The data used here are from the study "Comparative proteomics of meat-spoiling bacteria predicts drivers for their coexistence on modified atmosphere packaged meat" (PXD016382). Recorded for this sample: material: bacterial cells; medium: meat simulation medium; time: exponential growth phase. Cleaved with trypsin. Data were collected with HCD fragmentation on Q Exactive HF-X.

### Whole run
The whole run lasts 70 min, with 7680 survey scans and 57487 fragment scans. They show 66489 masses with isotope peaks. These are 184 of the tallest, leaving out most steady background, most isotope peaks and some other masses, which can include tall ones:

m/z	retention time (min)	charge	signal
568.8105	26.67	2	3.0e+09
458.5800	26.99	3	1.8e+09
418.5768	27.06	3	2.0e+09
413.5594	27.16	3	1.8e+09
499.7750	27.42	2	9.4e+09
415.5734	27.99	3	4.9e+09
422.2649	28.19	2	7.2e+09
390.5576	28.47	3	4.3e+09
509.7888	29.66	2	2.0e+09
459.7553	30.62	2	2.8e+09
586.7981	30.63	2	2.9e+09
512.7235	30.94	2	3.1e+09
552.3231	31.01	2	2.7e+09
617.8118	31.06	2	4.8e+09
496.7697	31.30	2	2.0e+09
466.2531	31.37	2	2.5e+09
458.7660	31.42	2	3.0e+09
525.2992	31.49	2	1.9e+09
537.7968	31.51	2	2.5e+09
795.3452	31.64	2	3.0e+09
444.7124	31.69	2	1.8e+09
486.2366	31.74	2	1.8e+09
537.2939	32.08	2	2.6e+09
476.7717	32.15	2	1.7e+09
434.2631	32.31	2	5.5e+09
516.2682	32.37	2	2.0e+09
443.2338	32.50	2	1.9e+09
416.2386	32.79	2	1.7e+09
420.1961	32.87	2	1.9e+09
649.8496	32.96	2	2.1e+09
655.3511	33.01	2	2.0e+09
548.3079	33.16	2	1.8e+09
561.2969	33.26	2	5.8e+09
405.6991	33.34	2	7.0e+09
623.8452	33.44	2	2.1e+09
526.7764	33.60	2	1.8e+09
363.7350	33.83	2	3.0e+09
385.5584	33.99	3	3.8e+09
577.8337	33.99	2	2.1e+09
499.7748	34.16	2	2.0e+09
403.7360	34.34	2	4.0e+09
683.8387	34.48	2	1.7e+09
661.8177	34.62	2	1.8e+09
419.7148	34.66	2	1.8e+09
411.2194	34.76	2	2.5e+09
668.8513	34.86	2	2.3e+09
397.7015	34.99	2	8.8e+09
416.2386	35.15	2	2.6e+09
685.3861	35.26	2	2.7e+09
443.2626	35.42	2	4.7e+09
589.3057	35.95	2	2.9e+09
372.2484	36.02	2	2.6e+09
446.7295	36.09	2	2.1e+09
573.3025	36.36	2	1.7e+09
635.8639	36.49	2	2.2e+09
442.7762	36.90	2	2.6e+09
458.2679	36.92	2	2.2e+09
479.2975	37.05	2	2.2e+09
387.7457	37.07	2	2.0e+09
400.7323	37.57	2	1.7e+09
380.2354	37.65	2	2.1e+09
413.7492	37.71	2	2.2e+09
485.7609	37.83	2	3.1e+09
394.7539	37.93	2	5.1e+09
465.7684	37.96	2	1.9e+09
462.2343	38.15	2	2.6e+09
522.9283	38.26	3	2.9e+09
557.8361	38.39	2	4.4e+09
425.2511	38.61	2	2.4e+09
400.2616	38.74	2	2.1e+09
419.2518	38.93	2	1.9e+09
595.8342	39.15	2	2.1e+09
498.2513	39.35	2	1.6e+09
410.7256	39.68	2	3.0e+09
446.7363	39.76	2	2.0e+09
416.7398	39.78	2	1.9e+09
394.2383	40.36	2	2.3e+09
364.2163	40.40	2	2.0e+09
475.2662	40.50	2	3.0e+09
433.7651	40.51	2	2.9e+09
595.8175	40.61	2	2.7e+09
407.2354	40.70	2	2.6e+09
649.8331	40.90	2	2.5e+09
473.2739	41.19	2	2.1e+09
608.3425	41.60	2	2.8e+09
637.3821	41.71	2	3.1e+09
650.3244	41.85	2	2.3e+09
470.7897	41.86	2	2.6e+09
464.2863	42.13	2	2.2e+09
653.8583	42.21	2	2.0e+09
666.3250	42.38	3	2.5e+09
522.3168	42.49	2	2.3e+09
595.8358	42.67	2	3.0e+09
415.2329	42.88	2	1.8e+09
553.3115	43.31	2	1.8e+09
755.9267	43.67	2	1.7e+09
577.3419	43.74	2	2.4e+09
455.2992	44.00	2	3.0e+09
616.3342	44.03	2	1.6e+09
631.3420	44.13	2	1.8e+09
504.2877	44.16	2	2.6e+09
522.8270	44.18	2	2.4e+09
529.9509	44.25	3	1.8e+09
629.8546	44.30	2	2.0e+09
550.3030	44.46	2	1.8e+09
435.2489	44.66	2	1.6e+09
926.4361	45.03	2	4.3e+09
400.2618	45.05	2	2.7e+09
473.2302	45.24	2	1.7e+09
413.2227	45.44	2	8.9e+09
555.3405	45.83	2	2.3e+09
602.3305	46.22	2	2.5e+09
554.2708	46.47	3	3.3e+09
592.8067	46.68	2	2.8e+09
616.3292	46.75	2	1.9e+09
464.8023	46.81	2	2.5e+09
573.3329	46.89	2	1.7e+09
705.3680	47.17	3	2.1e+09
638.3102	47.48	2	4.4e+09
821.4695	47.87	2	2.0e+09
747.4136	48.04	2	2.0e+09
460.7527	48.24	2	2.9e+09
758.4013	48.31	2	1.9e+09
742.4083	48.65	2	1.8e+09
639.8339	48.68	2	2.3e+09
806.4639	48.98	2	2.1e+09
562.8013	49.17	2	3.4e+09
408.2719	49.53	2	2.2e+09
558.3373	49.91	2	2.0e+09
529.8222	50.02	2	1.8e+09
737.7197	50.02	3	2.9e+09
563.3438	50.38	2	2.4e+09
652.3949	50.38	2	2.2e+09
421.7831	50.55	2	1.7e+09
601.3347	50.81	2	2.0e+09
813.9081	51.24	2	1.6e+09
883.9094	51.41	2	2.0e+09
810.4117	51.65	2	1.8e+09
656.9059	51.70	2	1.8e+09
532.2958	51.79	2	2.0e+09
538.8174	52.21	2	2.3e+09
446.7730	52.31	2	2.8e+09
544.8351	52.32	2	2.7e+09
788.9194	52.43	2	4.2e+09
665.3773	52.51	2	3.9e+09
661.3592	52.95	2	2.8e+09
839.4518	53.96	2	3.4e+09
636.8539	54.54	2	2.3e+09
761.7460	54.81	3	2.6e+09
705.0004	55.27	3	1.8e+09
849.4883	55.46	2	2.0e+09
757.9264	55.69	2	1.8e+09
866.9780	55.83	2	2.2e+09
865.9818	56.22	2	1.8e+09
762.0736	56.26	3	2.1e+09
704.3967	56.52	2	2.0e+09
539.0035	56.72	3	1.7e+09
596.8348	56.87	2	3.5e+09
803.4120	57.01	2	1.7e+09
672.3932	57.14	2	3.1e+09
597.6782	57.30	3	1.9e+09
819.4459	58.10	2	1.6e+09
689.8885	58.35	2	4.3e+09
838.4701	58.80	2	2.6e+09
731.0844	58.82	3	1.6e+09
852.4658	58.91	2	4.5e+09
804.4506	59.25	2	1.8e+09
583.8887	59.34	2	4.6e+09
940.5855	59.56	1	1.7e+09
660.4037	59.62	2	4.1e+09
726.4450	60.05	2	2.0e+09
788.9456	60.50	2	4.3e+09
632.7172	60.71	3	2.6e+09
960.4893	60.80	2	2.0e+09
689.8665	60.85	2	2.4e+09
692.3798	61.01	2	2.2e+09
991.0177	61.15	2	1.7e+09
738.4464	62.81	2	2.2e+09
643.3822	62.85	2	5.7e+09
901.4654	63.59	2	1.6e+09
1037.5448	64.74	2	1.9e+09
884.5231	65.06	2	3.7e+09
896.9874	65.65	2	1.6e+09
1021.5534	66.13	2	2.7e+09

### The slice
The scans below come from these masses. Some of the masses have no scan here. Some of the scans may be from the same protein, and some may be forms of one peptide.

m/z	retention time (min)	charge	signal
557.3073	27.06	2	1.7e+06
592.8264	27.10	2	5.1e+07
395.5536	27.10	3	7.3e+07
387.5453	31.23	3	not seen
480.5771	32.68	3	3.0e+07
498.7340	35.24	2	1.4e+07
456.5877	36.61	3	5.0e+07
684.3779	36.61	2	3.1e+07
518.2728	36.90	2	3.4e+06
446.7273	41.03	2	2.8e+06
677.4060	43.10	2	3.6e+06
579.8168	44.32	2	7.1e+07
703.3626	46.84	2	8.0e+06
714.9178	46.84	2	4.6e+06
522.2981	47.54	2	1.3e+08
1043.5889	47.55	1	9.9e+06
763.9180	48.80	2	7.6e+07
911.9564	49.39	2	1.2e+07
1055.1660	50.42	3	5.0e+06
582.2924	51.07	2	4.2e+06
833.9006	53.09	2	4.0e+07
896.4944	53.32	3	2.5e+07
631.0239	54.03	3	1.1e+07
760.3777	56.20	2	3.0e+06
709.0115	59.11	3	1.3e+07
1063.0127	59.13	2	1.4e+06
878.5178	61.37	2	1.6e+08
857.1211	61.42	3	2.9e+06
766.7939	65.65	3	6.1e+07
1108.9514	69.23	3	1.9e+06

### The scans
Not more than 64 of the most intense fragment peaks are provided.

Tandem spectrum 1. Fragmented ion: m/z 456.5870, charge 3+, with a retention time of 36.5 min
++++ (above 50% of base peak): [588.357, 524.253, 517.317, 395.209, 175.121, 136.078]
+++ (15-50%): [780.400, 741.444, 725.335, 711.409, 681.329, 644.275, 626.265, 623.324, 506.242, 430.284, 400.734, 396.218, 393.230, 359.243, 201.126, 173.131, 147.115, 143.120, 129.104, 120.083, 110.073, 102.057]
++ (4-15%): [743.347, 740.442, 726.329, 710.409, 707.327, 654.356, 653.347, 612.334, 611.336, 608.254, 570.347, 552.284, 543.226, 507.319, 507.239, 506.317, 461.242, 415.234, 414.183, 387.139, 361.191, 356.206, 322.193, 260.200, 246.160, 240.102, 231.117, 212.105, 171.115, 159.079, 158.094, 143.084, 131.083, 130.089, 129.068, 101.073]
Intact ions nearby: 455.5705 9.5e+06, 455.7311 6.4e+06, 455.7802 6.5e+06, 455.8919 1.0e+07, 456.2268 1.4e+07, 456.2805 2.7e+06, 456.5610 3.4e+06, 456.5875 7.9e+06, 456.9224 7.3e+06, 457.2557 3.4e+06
Assigned peaks:
136.078,imm(Y)
158.094,y1-NH3
175.121,y1
246.160,y2
359.243,y3
430.284,y4
461.242,b5
517.317,y5
570.347,y6-H2O
588.357,y6
681.329,b7
780.400,b8
Call: KGSTSYGVASALAR - 0.99
Further peaks fit a co-eluting peptide: EFHETVVEGYR (3+, m/z 455.89): y3 395.209, b3 414.183, y4 524.253, b4 543.226, y5 623.324, b5 644.275, b6 743.347

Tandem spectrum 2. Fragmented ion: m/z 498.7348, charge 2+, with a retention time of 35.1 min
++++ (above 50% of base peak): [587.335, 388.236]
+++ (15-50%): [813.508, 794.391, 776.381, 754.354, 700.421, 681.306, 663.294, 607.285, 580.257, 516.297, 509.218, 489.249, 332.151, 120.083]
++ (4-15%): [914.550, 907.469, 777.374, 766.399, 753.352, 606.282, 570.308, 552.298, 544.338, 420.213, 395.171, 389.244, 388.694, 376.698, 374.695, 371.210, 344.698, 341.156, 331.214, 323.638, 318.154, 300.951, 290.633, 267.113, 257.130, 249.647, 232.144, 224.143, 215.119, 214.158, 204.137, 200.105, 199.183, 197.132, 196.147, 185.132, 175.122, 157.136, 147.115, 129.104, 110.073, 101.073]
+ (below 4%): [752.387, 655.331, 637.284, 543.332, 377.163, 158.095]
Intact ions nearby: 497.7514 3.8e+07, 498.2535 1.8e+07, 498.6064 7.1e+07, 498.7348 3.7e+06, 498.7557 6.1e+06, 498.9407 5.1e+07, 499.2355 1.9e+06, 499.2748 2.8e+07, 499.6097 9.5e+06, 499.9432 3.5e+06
Assigned peaks:
158.095,y1-NH3
175.122,y1
215.119,y2-NH3
232.144,y2
344.698,y6-CH4SO++
376.698,y6++
655.331,y5
752.387,y6
Call: EDPYM[Oxidation]LGR - 0.90
Further peaks fit a co-eluting peptide: HEQNATLIAQGVGR (3+, m/z 498.61): b2 267.113, y3 331.214, y4 388.236, b3 395.171, b4 509.218, y5 516.297, b5 580.257, y6 587.335, b6 681.306, y7 700.421, b7 794.391, y8 813.508, y9 914.550

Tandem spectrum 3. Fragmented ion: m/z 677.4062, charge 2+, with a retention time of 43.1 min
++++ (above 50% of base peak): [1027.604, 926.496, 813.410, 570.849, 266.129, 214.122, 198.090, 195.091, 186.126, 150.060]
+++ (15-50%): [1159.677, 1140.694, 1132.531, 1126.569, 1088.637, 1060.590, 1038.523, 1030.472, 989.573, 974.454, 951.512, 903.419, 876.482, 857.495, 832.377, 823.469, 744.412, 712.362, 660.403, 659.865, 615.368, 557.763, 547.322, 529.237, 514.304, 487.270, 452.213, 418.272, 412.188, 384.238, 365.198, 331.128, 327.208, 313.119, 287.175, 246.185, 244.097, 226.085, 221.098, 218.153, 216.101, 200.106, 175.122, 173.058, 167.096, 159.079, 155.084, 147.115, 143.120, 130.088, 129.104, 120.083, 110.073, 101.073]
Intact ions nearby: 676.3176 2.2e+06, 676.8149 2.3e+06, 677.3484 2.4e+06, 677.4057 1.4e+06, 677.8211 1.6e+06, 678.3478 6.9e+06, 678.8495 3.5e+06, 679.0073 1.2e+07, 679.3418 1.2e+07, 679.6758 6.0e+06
Assigned peaks:
175.122,y1
186.126,a2
214.122,b2
327.208,b3
487.270,y4
514.304,y9++
570.849,y10++
615.368,y5
744.412,y6
857.495,y7
1027.604,y9
1140.694,y10
Call: NVIGLIEKPTNR - 0.99
Further peaks fit a co-eluting peptide: GHAVITELTGEVK (2+, m/z 677.38): y1 147.115, b2 195.091, y2 246.185, b3 266.129, b4 365.198, y8 876.482, y9 989.573, y10 1088.637, y11 1159.677

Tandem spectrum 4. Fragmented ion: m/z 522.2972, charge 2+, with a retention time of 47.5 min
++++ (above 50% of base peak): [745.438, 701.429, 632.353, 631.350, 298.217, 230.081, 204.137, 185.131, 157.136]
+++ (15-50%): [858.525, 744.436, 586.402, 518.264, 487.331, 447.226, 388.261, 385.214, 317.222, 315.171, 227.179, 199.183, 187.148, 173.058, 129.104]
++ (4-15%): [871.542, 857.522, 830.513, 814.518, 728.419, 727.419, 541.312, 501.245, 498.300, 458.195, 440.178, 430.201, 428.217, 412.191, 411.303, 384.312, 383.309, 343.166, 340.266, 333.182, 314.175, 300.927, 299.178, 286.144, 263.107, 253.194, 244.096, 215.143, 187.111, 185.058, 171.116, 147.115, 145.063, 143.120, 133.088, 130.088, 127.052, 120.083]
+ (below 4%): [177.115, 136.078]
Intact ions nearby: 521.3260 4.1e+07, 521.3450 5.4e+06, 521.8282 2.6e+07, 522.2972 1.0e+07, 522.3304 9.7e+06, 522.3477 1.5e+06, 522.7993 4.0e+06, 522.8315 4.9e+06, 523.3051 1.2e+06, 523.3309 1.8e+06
Assigned peaks:
129.104,y1-H2O
130.088,y1-NH3
145.063,a2
147.115,y1
173.058,b2
187.111,y2-NH3
204.137,y2
230.081,b3
286.144,int GLD
314.175,int DVV
315.171,a4
317.222,y3
343.166,b4
385.214,int GLDV
388.261,y4
430.201,a5
458.195,b5
487.331,y5
586.402,y6
701.429,y7
814.518,y8
871.542,y9
Call: DGGLDVVAIGK - 0.99
Further peaks fit a co-eluting peptide: ALIILANEGK (2+, m/z 521.33): b2 185.131, b3 298.217, y3 333.182, b4 411.303, y4 447.226, y5 518.264, y6 631.350, y7 744.436, y8 857.522

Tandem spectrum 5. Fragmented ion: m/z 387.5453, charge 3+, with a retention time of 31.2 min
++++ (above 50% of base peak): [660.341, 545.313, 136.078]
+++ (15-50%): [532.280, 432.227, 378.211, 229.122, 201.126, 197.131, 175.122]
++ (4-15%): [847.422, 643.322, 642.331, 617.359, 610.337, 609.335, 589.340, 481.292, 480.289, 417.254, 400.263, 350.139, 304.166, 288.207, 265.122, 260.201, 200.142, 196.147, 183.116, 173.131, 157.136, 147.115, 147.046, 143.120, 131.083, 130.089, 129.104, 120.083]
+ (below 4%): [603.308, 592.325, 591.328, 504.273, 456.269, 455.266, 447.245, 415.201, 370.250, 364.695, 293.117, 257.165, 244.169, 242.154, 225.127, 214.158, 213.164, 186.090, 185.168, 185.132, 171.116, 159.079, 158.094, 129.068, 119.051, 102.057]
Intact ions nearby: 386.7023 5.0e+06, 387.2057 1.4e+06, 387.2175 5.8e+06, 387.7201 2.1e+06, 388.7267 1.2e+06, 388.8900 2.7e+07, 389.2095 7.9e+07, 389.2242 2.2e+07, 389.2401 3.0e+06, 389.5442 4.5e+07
Assigned peaks:
130.089,y1-NH3
136.078,imm(Y)
147.115,y1
173.131,a2
183.116,b2-H2O
201.126,b2
415.201,y7-H2O++
847.422,y7
Call: ISLSNAQHYK - 0.40 or LETNVADEIR via the M+1 peak - 0.25 or none of these - 0.35
More than one sequence is compatible with the scan.

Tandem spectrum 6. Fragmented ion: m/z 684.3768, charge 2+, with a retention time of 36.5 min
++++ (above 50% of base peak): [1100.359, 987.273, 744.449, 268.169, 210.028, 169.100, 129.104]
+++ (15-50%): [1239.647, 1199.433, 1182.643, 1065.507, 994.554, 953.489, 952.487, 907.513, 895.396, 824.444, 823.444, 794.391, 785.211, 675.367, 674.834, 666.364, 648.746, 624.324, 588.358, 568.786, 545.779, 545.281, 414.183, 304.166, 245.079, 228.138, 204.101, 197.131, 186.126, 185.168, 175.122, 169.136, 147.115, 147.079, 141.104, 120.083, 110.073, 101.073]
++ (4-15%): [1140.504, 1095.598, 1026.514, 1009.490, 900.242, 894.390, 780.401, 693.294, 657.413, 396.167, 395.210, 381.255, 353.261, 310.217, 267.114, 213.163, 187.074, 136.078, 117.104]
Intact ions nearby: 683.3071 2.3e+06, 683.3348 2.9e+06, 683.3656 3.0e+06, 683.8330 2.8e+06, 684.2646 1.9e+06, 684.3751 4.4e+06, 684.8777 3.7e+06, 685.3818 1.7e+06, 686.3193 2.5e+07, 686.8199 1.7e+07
Same neutral mass as scan 1, at another charge and at about the same time. The peaks in common include scan 1's b8, y1 and y6.
Assigned peaks:
136.078,imm(Y)
169.100,b2-NH3
175.122,y1
186.126,b2
228.138,int GVA
588.358,y6
675.367,precursor-H2O++
744.449,y8
780.401,b8
907.513,y9
994.554,y10
1095.598,y11
1239.647,y13
Call: KGSTSYGVASALAR - 0.99

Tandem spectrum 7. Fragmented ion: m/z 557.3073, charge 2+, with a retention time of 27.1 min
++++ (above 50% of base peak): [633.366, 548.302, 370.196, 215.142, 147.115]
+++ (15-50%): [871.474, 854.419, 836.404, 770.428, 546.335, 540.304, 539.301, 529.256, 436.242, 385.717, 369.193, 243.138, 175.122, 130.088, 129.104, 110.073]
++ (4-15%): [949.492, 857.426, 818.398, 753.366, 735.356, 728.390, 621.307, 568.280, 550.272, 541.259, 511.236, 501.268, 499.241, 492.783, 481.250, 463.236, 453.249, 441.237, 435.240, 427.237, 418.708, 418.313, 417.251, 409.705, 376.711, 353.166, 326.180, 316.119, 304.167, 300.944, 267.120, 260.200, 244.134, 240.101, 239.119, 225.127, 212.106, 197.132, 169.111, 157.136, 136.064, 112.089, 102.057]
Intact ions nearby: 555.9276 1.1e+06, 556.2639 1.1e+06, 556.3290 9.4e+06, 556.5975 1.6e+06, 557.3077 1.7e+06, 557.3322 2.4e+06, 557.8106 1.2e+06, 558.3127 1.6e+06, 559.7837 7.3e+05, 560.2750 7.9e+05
Assigned peaks:
102.057,a1
110.073,imm(H)
129.104,y1-H2O
130.088,y1-NH3
147.115,y1
215.142,a2
225.127,b2-H2O
239.119,int TH
243.138,b2
260.200,y2
326.180,b3-H2O
376.711,y7-H2O++
385.717,y7++
418.708,b8-H2O++
427.237,y8-H2O++
436.242,y8++
463.236,b4-H2O
481.250,b4
492.783,y9++
546.335,y5
548.302,precursor-H2O++
550.272,b5-H2O
568.280,b5
621.307,b6-H2O
633.366,y6
735.356,b7-H2O
753.366,b7
770.428,y7
836.404,b8-H2O
854.419,b8
871.474,y8
949.492,b9-H2O
Call: ELTHSANTLK - 0.99

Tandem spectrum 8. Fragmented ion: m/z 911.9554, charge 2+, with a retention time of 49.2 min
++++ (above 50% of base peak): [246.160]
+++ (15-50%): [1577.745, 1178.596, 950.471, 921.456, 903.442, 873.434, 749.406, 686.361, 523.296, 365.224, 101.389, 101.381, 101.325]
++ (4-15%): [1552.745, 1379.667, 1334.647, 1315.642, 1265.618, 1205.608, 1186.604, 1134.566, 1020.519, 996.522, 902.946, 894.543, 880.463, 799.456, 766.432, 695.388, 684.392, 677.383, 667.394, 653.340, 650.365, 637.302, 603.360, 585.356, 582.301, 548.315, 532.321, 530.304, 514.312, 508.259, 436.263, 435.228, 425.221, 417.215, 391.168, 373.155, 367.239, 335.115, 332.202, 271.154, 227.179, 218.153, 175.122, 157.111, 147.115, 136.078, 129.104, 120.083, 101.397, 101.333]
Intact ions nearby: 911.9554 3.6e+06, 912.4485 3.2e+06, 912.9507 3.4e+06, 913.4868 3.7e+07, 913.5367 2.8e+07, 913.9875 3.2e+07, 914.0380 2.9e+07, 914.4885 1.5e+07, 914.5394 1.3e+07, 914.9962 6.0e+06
Assigned peaks:
120.083,imm(F)
136.078,imm(Y)
157.111,y1-H2O
175.122,y1
246.160,y2
271.154,b2
508.259,y4
637.302,y5
873.434,b8
902.946,precursor-H2O++
903.442,precursor-NH3++
950.471,y8
1186.604,b11
1315.642,b12
1552.745,y14
1577.745,b14
Call: RNPIGYGDALEEFDAR - 0.90
Further peaks fit a co-eluting peptide: ALFINSPSNPTGTVYSR (2+, m/z 912.48): b3 332.202, y3 425.221, y8 880.463, y11 1178.596, y13 1379.667

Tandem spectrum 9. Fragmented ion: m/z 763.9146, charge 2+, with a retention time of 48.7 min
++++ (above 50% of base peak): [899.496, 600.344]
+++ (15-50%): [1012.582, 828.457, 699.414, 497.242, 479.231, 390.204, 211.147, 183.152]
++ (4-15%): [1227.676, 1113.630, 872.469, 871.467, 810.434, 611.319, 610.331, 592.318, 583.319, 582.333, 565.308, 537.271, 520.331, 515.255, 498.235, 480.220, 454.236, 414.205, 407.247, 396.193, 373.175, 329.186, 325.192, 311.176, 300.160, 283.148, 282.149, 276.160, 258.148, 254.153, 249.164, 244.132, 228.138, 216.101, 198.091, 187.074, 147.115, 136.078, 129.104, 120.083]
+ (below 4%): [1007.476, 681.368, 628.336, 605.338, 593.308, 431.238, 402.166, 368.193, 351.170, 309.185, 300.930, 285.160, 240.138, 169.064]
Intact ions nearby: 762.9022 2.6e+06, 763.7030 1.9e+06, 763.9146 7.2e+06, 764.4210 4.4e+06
Assigned peaks:
129.104,y1-H2O
147.115,y1
169.064,b2-H2O
183.152,int PL-CO
187.074,b2
198.091,int NT-H2O
211.147,int PL
216.101,int NT
228.138,int IN
258.148,y2-H2O
276.160,y2
282.149,b3-H2O
285.160,int GIN
300.160,b3
311.176,int INT-H2O
325.192,int PLN
329.186,int INT
373.175,y3-NH3
390.204,y3
396.193,b4-H2O
414.205,b4
454.236,int PLNE
497.242,b5-H2O
515.255,b5
582.333,y5-H2O
583.319,y5-NH3
600.344,y5
605.338,y11-H2O++
610.331,b6-H2O
628.336,b6
681.368,b7-H2O
699.414,y6
828.457,y7
899.496,y8
1012.582,y9
1113.630,y10
1227.676,y11
Call: EGINTIAEVPLNEK - 0.99

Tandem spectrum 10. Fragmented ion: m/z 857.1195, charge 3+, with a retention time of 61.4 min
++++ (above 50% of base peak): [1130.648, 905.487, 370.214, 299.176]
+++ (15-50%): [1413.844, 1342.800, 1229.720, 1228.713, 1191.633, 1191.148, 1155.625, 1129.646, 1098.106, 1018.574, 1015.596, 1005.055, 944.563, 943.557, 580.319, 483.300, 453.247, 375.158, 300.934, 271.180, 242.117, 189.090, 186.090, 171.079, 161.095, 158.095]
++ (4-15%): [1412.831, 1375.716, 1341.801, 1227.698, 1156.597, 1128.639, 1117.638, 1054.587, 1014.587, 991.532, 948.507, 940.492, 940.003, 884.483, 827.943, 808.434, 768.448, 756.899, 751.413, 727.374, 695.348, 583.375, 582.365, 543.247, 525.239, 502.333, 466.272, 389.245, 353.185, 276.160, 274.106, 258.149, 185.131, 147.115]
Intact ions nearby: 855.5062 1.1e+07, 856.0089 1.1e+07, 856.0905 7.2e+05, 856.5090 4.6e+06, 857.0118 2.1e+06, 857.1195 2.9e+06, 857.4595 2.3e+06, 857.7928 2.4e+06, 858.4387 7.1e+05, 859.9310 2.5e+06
Assigned peaks:
158.095,y1-NH3
161.095,a2
171.079,b2-H2O
189.090,b2
242.117,b3-H2O
274.106,int SAD
375.158,b4
453.247,y7++
543.247,b6-H2O
580.319,y4
695.348,y5
756.899,y12++
808.434,y6
827.943,y14++
884.483,y15++
905.487,y7
940.003,y16-NH3++
948.507,y16++
1005.055,y17++
1018.574,y8
1054.587,y18++
1098.106,y19++
1117.638,y9
1155.625,y20++
1191.148,y21++
1375.716,y11
Call: TSADSVLQIAAHEEVIPLDELYR - 0.99

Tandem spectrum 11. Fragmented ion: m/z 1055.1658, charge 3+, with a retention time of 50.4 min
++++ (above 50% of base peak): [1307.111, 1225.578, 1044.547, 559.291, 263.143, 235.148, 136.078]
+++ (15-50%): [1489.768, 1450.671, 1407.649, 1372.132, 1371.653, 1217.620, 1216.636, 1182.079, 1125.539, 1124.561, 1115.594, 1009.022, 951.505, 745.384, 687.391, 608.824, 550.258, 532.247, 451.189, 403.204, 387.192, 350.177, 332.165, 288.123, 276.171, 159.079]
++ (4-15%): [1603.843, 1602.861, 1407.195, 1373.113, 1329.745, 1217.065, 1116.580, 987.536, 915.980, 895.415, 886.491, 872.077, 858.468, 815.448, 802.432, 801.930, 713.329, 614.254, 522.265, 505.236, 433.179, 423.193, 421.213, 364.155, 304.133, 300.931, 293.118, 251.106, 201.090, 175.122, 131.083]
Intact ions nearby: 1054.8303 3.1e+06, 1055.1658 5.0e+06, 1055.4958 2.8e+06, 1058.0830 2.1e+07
Assigned peaks:
131.083,int SA-CO
136.078,imm(Y)
159.079,int SA
175.122,y1
201.090,int AE
235.148,a2
251.106,int YS
263.143,b2
276.171,y2
288.123,int SAE
293.118,int EY
332.165,b3-H2O
350.177,b3
364.155,int AEY
403.204,b4-H2O
421.213,b4
451.189,int YSAE
522.265,a5
532.247,b5-H2O
550.258,b5
559.291,y5
608.824,y12++
687.391,y6
713.329,b6
745.384,y14++
801.930,y15++
802.432,y15++ M+1
815.448,y7
858.468,y16++
886.491,y8
915.980,y17++
951.505,y18++
987.536,y9
1009.022,y19++
1044.547,y10
1115.594,y11
1124.561,y21++
1182.079,y22++
1216.636,y12
1217.065,y23-NH3++
1225.578,y23++
1307.111,y24++
1329.745,y13
1371.653,y25++
1450.671,y27++
1489.768,y14
1602.861,y15
Call: VYSAEYSDC[Carbamidomethyl]ADADIIC[Carbamidomethyl]ITAGTAQKPGETR via the M+1 peak - 0.99

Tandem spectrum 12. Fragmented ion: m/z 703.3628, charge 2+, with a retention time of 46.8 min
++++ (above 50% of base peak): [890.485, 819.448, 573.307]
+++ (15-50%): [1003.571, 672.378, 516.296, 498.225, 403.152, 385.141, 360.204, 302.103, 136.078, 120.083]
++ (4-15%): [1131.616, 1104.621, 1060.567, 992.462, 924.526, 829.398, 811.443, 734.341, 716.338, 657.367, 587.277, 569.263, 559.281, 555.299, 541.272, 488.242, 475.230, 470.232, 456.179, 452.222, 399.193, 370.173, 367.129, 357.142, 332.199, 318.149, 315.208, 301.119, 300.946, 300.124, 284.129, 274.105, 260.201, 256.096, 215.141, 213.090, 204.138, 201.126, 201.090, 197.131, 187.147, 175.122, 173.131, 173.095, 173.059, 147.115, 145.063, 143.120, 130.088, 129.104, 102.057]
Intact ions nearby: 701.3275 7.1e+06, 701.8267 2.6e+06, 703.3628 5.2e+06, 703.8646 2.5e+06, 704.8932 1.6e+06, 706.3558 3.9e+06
Assigned peaks:
102.057,a1
120.083,imm(F)
129.104,y1-H2O
130.088,y1-NH3
145.063,int SG
147.115,y1
173.131,int TV-CO
201.126,int TV
204.138,y2
332.199,y4
498.225,b5-H2O
555.299,y7-H2O
559.281,a6
569.263,b6-H2O
573.307,y7
587.277,b6
672.378,y8
716.338,b7-H2O
734.341,b7
819.448,y9
890.485,y10
Call: EGETVAFVGPSGAGK - 0.99

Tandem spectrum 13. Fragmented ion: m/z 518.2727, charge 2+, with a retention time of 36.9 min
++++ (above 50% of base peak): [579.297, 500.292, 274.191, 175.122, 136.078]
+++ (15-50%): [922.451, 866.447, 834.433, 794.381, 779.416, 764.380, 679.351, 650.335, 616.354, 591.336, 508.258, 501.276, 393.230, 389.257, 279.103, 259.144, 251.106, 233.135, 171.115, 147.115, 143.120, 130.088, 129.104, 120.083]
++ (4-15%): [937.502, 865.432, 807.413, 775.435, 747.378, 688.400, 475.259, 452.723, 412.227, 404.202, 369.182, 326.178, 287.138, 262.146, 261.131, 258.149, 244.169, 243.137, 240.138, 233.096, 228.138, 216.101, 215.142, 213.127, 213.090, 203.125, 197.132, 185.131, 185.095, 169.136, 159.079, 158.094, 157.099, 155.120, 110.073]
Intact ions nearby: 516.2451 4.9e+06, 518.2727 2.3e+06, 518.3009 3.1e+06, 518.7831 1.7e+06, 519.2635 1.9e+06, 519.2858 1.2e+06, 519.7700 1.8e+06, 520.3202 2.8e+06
Assigned peaks:
120.083,imm(F)
143.120,a2
158.094,y1-NH3
171.115,b2
175.122,y1
244.169,a3
287.138,int TNA
369.182,b4-NH3
393.230,y3
452.723,y9-H2O++
508.258,y4
579.297,y5
650.335,y6
764.380,y7
865.432,y8
922.451,y9
Call: LGTNAADFAR - 0.99

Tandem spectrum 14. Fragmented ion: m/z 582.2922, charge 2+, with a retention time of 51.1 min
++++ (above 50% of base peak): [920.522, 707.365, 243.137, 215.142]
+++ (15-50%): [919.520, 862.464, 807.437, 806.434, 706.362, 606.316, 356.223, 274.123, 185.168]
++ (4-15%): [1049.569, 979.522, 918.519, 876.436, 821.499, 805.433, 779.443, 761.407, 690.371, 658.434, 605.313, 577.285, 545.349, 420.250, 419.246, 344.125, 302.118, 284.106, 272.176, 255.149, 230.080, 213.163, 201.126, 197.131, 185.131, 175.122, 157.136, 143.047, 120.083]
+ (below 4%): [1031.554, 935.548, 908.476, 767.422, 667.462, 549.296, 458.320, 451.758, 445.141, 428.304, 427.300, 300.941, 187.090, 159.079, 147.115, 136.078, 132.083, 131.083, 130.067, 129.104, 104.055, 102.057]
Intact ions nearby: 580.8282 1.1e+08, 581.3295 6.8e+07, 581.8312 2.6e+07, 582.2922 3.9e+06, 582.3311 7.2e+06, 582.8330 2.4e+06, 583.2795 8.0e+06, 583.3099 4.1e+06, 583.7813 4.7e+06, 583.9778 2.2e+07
Assigned peaks:
147.115,y1
274.123,a2
284.106,b2-H2O
302.118,b2
805.433,y7
862.464,y8
Call: DWGSTLDEIK - 0.90

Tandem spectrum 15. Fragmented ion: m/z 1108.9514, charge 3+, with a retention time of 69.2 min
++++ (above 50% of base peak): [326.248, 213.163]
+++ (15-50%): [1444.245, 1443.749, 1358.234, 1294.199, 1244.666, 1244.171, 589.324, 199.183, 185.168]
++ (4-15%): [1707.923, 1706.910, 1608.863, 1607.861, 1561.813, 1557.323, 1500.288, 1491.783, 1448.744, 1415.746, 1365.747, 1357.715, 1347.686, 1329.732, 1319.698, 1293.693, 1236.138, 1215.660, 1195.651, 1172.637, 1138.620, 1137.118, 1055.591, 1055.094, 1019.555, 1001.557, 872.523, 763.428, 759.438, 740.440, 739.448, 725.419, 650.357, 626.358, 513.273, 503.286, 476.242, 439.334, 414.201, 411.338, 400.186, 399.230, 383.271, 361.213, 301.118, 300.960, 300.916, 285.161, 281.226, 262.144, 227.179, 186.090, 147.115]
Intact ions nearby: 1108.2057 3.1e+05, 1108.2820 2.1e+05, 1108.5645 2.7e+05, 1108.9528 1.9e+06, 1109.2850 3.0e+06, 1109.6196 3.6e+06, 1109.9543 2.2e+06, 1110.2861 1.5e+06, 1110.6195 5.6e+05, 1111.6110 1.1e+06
Assigned peaks:
147.115,y1
185.168,a2
186.090,int QG
199.183,int IL-CO
213.163,b2
227.179,int IL
262.144,y2
285.161,int GAVG
301.118,int GDGA
326.248,b3
361.213,y3
399.230,int LIGD
411.338,a4
439.334,b4
476.242,y4
589.324,y5
739.448,b8
759.438,y7
872.523,y8
1001.557,y9
1019.555,y19++
1055.094,y20++
1055.591,y20++ M+1
1138.620,y10
1195.651,y11
1215.660,y23++
1244.171,y24++
1244.666,y24++ M+1
1293.693,y25++
1294.199,y25++ M+1
1357.715,y27++
1365.747,y13
1443.749,y29++
1444.245,y29++ M+1
1491.783,y30-NH3++
1500.288,y30++
1607.861,y15
1608.863,y15 M+1
1706.910,y16
1707.923,y16 M+1
Call: VILIGDGAVGSAYAFALVNQGIGHELGILDVDK - 0.99

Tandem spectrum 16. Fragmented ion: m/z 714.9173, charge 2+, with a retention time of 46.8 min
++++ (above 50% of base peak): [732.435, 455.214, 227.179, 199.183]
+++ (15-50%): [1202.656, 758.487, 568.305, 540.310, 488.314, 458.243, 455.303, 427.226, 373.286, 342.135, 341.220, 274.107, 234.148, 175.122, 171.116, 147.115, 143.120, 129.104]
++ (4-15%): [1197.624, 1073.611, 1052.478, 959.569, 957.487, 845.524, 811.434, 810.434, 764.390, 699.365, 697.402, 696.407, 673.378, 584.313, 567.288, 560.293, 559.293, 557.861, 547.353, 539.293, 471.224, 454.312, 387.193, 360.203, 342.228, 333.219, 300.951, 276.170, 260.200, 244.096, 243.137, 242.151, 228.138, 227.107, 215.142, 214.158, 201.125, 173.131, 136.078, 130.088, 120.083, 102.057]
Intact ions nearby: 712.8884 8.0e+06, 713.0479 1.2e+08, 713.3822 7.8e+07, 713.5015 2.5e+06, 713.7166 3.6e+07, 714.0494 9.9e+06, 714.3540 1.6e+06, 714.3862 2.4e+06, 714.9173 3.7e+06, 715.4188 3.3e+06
Assigned peaks:
102.057,imm(E)
129.104,y1-H2O
130.088,y1-NH3
147.115,y1
199.183,a2
227.179,b2
234.148,y2
333.219,y3
471.224,int LENN
547.353,y5
567.288,b5-NH3
584.313,b5
697.402,b6
732.435,y7
845.524,y8
959.569,y9
1073.611,y10
1202.656,y11
Call: LLENNIGQTLVSK - 0.99

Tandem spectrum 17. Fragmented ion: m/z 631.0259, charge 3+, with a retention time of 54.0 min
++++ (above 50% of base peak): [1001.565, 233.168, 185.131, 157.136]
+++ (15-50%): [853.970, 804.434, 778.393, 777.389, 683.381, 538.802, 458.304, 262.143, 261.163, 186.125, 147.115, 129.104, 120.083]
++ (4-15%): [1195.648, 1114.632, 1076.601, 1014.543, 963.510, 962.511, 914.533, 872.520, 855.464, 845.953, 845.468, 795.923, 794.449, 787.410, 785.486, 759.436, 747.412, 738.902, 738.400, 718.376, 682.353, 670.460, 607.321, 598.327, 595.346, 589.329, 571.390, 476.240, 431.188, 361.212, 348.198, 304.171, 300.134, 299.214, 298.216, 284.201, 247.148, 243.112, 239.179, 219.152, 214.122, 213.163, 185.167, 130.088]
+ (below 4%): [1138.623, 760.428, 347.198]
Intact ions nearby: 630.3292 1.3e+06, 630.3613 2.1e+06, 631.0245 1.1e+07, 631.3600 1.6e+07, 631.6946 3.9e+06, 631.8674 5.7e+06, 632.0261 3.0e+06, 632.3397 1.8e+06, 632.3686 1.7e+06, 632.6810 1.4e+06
Relative to scan 15, this peptide measures about 1433.78 Da lighter. Recurring here: that scan's y3, y4, y5, y7, y8, y9, y10 and y11.
Assigned peaks:
129.104,y1-H2O
130.088,y1-NH3
147.115,y1
157.136,a2
185.131,b2
185.167,int LV-CO
186.125,int VN-CO
213.163,int LV
214.122,int VN
243.112,int NQ
262.143,y2
284.201,b3
300.134,int NQG
361.212,y3
476.240,y4
589.329,y5
598.327,y11++
683.381,y13++
738.400,y14-H2O++
738.902,y14-NH3++
747.412,y14++
759.436,y7
795.923,y15-NH3++
804.434,y15++
853.970,y16++
872.520,y8
1001.565,y9
1138.623,y10
1195.648,y11
Call: ALVNQGIGHELGILDVDK - 0.99

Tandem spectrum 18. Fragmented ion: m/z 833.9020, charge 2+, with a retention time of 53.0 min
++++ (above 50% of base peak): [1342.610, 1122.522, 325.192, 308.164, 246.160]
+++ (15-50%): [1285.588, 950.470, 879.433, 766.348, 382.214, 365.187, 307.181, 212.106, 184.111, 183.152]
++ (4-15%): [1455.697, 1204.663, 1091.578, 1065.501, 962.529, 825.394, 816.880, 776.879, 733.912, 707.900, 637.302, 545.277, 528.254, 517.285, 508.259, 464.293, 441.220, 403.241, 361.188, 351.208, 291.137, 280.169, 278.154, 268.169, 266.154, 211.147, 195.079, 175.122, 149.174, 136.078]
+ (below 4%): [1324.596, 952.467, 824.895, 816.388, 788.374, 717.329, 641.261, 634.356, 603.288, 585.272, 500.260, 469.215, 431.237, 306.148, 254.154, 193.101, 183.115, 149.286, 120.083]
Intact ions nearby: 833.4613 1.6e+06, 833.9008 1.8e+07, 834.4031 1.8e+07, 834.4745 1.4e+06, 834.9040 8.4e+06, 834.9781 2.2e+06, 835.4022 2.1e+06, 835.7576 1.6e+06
Relative to scan 8, this peptide measures about 156.11 Da lighter. Recurring here: scan 8's y1, y2, y4, y5 and y8. Moved by the same mass: that scan's b8 to 717.329 (b7 here).
Assigned peaks:
120.083,imm(F)
136.078,imm(Y)
175.122,y1
183.152,int PI-CO
184.111,a2
195.079,b2-NH3
211.147,int PI
212.106,b2
246.160,y2
268.169,int PIG
307.181,b3-H2O
308.164,b3-NH3
325.192,b3
361.188,y3
365.187,b4-NH3
382.214,b4
431.237,int PIGY
508.259,y4
517.285,a5
528.254,b5-NH3
545.277,b5
585.272,b6-NH3
603.288,int PIGYGD
637.302,y5
717.329,b7
766.348,y6
776.879,y14++
788.374,b8
824.895,precursor-H2O++
825.394,precursor-NH3++
879.433,y7
950.470,y8
1065.501,y9
1122.522,y10
1285.588,y11
1324.596,y12-H2O
1342.610,y12
1455.697,y13
Call: NPIGYGDALEEFDAR - 0.99

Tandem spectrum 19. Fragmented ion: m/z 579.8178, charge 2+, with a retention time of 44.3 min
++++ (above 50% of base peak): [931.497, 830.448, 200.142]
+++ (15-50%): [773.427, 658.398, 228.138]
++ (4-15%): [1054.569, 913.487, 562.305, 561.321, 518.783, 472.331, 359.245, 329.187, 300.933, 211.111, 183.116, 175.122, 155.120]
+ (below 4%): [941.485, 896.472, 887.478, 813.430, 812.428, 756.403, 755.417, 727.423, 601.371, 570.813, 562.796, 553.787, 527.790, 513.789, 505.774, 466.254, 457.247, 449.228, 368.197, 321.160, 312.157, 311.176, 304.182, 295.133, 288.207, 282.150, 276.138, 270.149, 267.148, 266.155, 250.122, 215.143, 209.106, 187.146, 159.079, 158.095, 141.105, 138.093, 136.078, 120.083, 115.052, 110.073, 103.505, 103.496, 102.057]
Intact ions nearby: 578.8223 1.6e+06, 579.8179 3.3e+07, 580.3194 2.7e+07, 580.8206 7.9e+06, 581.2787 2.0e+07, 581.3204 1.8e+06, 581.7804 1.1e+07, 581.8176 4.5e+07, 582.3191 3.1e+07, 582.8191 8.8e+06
Assigned peaks:
102.057,imm(E)
158.095,y1-NH3
159.079,int TG
175.122,y1
187.146,int LT-CO
200.142,a2
211.111,b2-NH3
215.143,int LT
228.138,b2
288.207,y2
311.176,b3-H2O
312.157,b3-NH3
329.187,b3
359.245,y3
368.197,b4-H2O
457.247,y9-H2O++
466.254,y9++
472.331,y4
513.789,y10-H2O++
570.813,precursor-H2O++
601.371,y5
658.398,y6
755.417,y7-H2O
756.403,y7-NH3
773.427,y7
813.430,y8-NH3
830.448,y8
913.487,y9-H2O
931.497,y9
Call: NLTGN[Deamidated]GELALR - 0.99

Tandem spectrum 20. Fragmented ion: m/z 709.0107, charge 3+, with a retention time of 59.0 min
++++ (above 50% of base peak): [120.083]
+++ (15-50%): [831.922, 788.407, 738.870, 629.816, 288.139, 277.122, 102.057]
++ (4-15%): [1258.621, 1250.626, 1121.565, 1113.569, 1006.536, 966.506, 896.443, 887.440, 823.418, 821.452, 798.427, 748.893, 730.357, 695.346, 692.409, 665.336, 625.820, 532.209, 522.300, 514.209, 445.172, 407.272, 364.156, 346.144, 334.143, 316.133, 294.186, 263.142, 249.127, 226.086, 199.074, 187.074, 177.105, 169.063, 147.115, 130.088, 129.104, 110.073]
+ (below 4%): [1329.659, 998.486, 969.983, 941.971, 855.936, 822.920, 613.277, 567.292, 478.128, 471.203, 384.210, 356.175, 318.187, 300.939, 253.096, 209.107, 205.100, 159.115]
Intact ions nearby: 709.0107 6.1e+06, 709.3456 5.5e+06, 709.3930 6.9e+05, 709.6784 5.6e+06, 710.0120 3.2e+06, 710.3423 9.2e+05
Assigned peaks:
102.057,a1
110.073,imm(H)
120.083,imm(F)
129.104,y1-H2O
130.088,y1-NH3
147.115,y1
169.063,b2-H2O
177.105,int GF-CO
187.074,b2
205.100,int GF
209.107,int AH
249.127,int FE-CO
253.096,int HD
277.122,int FE
294.186,y2
316.133,b3-H2O
318.187,int VFA
334.143,b3
346.144,int FES-H2O
356.175,int FAH
364.156,int FES
407.272,y3
471.203,int FAHD
522.300,y4
532.209,b5-H2O
629.816,y11++
665.336,y12++
692.409,y6
730.357,y13-NH3++
738.870,y13++
788.407,y14++
821.452,y7
822.920,y15-H2O++
823.418,y15-H2O++ M+1
831.922,y15++
887.440,y16-H2O++
896.443,y16++
969.983,y17++
998.486,y18++
1006.536,y9
1121.565,y10
1258.621,y11
1329.659,y12
Call: EGFESVFAHDGQEGLDLFK - 0.99

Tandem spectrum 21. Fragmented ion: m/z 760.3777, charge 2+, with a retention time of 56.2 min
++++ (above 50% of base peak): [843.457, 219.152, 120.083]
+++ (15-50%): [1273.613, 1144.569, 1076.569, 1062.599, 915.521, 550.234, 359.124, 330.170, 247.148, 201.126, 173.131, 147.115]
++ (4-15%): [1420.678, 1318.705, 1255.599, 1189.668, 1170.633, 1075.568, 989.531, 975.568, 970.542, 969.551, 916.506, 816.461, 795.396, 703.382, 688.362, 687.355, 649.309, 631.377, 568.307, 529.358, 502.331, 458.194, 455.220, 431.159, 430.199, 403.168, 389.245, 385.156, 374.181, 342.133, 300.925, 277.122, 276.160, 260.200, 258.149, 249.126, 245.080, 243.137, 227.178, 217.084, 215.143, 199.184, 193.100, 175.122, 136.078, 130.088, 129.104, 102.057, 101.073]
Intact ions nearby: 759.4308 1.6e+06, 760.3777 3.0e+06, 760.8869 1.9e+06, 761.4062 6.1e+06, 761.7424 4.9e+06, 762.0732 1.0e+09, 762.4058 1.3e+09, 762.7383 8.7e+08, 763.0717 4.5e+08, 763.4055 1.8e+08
Assigned peaks:
102.057,imm(E)
120.083,imm(F)
129.104,y1-H2O
130.088,y1-NH3
147.115,y1
199.184,int LI-CO
215.143,int EL-CO
217.084,int DE-CO
219.152,a2
227.178,int LI
243.137,int EL
245.080,int DE
247.148,b2
249.126,int FE-CO
258.149,y2-H2O
276.160,y2
277.122,int FE
342.133,int PDE
389.245,y3
431.159,int FEN[Ammonia-loss]G
455.220,int PDEL
502.331,y4
568.307,int PDELI
631.377,y5
843.457,y7
1144.569,y10
1255.599,y11-H2O
1273.613,y11
1420.678,y12
Call: VFEN[Ammonia-loss]GFPDELIEK - 0.70 or none of these - 0.30

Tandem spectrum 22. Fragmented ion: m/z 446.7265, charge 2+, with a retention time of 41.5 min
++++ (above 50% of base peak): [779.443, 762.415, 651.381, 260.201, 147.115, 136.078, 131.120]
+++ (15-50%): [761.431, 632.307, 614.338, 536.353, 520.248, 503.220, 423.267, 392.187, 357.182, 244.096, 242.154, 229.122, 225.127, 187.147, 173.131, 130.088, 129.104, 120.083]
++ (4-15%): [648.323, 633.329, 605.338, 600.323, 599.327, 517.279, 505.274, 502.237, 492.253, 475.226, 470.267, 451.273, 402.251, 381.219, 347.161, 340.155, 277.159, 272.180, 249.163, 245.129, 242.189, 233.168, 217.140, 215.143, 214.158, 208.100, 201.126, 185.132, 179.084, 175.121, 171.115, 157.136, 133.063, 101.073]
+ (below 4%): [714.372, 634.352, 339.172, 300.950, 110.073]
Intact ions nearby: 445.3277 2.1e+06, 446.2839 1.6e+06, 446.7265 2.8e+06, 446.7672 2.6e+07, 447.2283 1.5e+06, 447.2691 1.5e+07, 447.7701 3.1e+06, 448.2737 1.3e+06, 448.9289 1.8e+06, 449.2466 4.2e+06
Assigned peaks: nothing assigned
Call: unknown

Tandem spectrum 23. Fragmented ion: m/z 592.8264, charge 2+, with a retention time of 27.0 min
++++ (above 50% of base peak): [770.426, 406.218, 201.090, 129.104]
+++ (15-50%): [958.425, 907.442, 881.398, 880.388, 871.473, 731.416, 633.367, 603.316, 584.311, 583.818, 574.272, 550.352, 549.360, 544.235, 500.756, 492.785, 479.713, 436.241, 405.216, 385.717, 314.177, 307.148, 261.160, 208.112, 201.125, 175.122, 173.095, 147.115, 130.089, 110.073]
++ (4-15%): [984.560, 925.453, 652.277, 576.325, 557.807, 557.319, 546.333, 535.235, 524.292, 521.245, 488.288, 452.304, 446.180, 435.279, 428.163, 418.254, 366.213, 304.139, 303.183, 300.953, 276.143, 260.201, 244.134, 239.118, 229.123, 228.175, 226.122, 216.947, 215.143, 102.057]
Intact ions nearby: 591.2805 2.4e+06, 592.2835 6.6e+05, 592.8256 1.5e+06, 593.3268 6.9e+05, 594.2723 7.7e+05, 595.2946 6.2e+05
Relative to scan 7, this peptide measures about 71.04 Da heavier. The peaks in common include that scan's y2, y5, y6, y7, y7++, y8, y8++ and y9++. Moved by the same mass: scan 7's b2 to 314.177 (b3 here), b8 to 925.453 (b9 here).
Assigned peaks:
102.057,imm(E)
110.073,imm(H)
129.104,y1-H2O
130.089,y1-NH3
147.115,y1
173.095,a2
201.090,b2
260.201,y2
314.177,b3
385.717,y7++
436.241,y8++
492.785,y9++
546.333,y5
583.818,precursor-H2O++
584.311,precursor-NH3++
633.367,y6
770.426,y7
871.473,y8
907.442,b9-H2O
925.453,b9
984.560,y9
Call: AELTHSANTLK - 0.99

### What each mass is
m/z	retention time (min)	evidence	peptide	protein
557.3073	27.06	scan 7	ELTHSANTLK	ldhL
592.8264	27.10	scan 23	AELTHSANTLK	ldhL
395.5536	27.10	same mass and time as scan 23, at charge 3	AELTHSANTLK	ldhL
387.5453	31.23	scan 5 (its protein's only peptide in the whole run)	ISLSNAQHYK (only a guess)	Putative Crp/Fnr family transcriptional regulator (A0A2X0S940), if the peptide is right (rests on one peptide)
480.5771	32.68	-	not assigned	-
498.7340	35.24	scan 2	EDPYM[Oxidation]LGR	deoB
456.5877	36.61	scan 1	KGSTSYGVASALAR	ldhL
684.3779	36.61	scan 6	KGSTSYGVASALAR	ldhL
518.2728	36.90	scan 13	LGTNAADFAR	deoB
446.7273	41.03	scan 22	not assigned	-
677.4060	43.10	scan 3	NVIGLIEKPTNR	LysR family transcriptional regulator (A0A1D2KJQ2)
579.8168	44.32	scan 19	NLTGN[Deamidated]GELALR	deoB
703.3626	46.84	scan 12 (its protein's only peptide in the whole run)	EGETVAFVGPSGAGK	Multidrug resistance ABC transporter ATP-binding and permease protein (A0AAW9JRP8) (rests on one peptide)
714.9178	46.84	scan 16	LLENNIGQTLVSK	LysR family transcriptional regulator (A0A1D2KJQ2)
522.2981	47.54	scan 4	DGGLDVVAIGK	deoB
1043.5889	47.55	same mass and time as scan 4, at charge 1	DGGLDVVAIGK	deoB
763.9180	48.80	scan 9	EGINTIAEVPLNEK	ldhL
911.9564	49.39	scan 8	RNPIGYGDALEEFDAR	deoB
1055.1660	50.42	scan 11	VYSAEYSDC[Carbamidomethyl]ADADIIC[Carbamidomethyl]ITAGTAQKPGETR via the M+1 peak	ldhL
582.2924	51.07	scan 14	DWGSTLDEIK	LysR family transcriptional regulator (A0A1D2KJQ2)
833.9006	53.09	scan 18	NPIGYGDALEEFDAR	deoB
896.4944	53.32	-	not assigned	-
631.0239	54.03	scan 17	ALVNQGIGHELGILDVDK	ldhL
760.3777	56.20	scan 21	VFEN[Ammonia-loss]GFPDELIEK (uncertain)	deoB, if the peptide is right
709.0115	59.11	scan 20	EGFESVFAHDGQEGLDLFK	DNA-binding response regulator (A0A1D2LZ62)
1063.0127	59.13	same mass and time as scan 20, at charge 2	EGFESVFAHDGQEGLDLFK	DNA-binding response regulator (A0A1D2LZ62)
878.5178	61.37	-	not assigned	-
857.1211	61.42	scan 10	TSADSVLQIAAHEEVIPLDELYR	deoB
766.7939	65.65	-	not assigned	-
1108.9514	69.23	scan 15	VILIGDGAVGSAYAFALVNQGIGHELGILDVDK	ldhL

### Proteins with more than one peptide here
- Scans 1, 6, 7, 9, 11, 15, 17 and 23: 7 peptides of L-lactate dehydrogenase (ldhL, A0A2X0QLU9). These scans cover residues 9-41, 63-91, 226-239, 279-292 and 295-305 of its 317 residues.
- Scans 2, 4, 8, 10, 13, 18 and 19: 7 peptides of Phosphopentomutase (deoB, A0A1D2KBN2). These scans cover residues 154-176, 187-194, 201-210, 232-242, 295-310 and 354-364 of its 394 residues. Scan 21 may belong here too.
- Scans 3, 14 and 16: 3 peptides of LysR family transcriptional regulator (CNY62_05625, A0A1D2KJQ2). These scans cover residues 74-83, 140-151 and 213-225 of its 276 residues.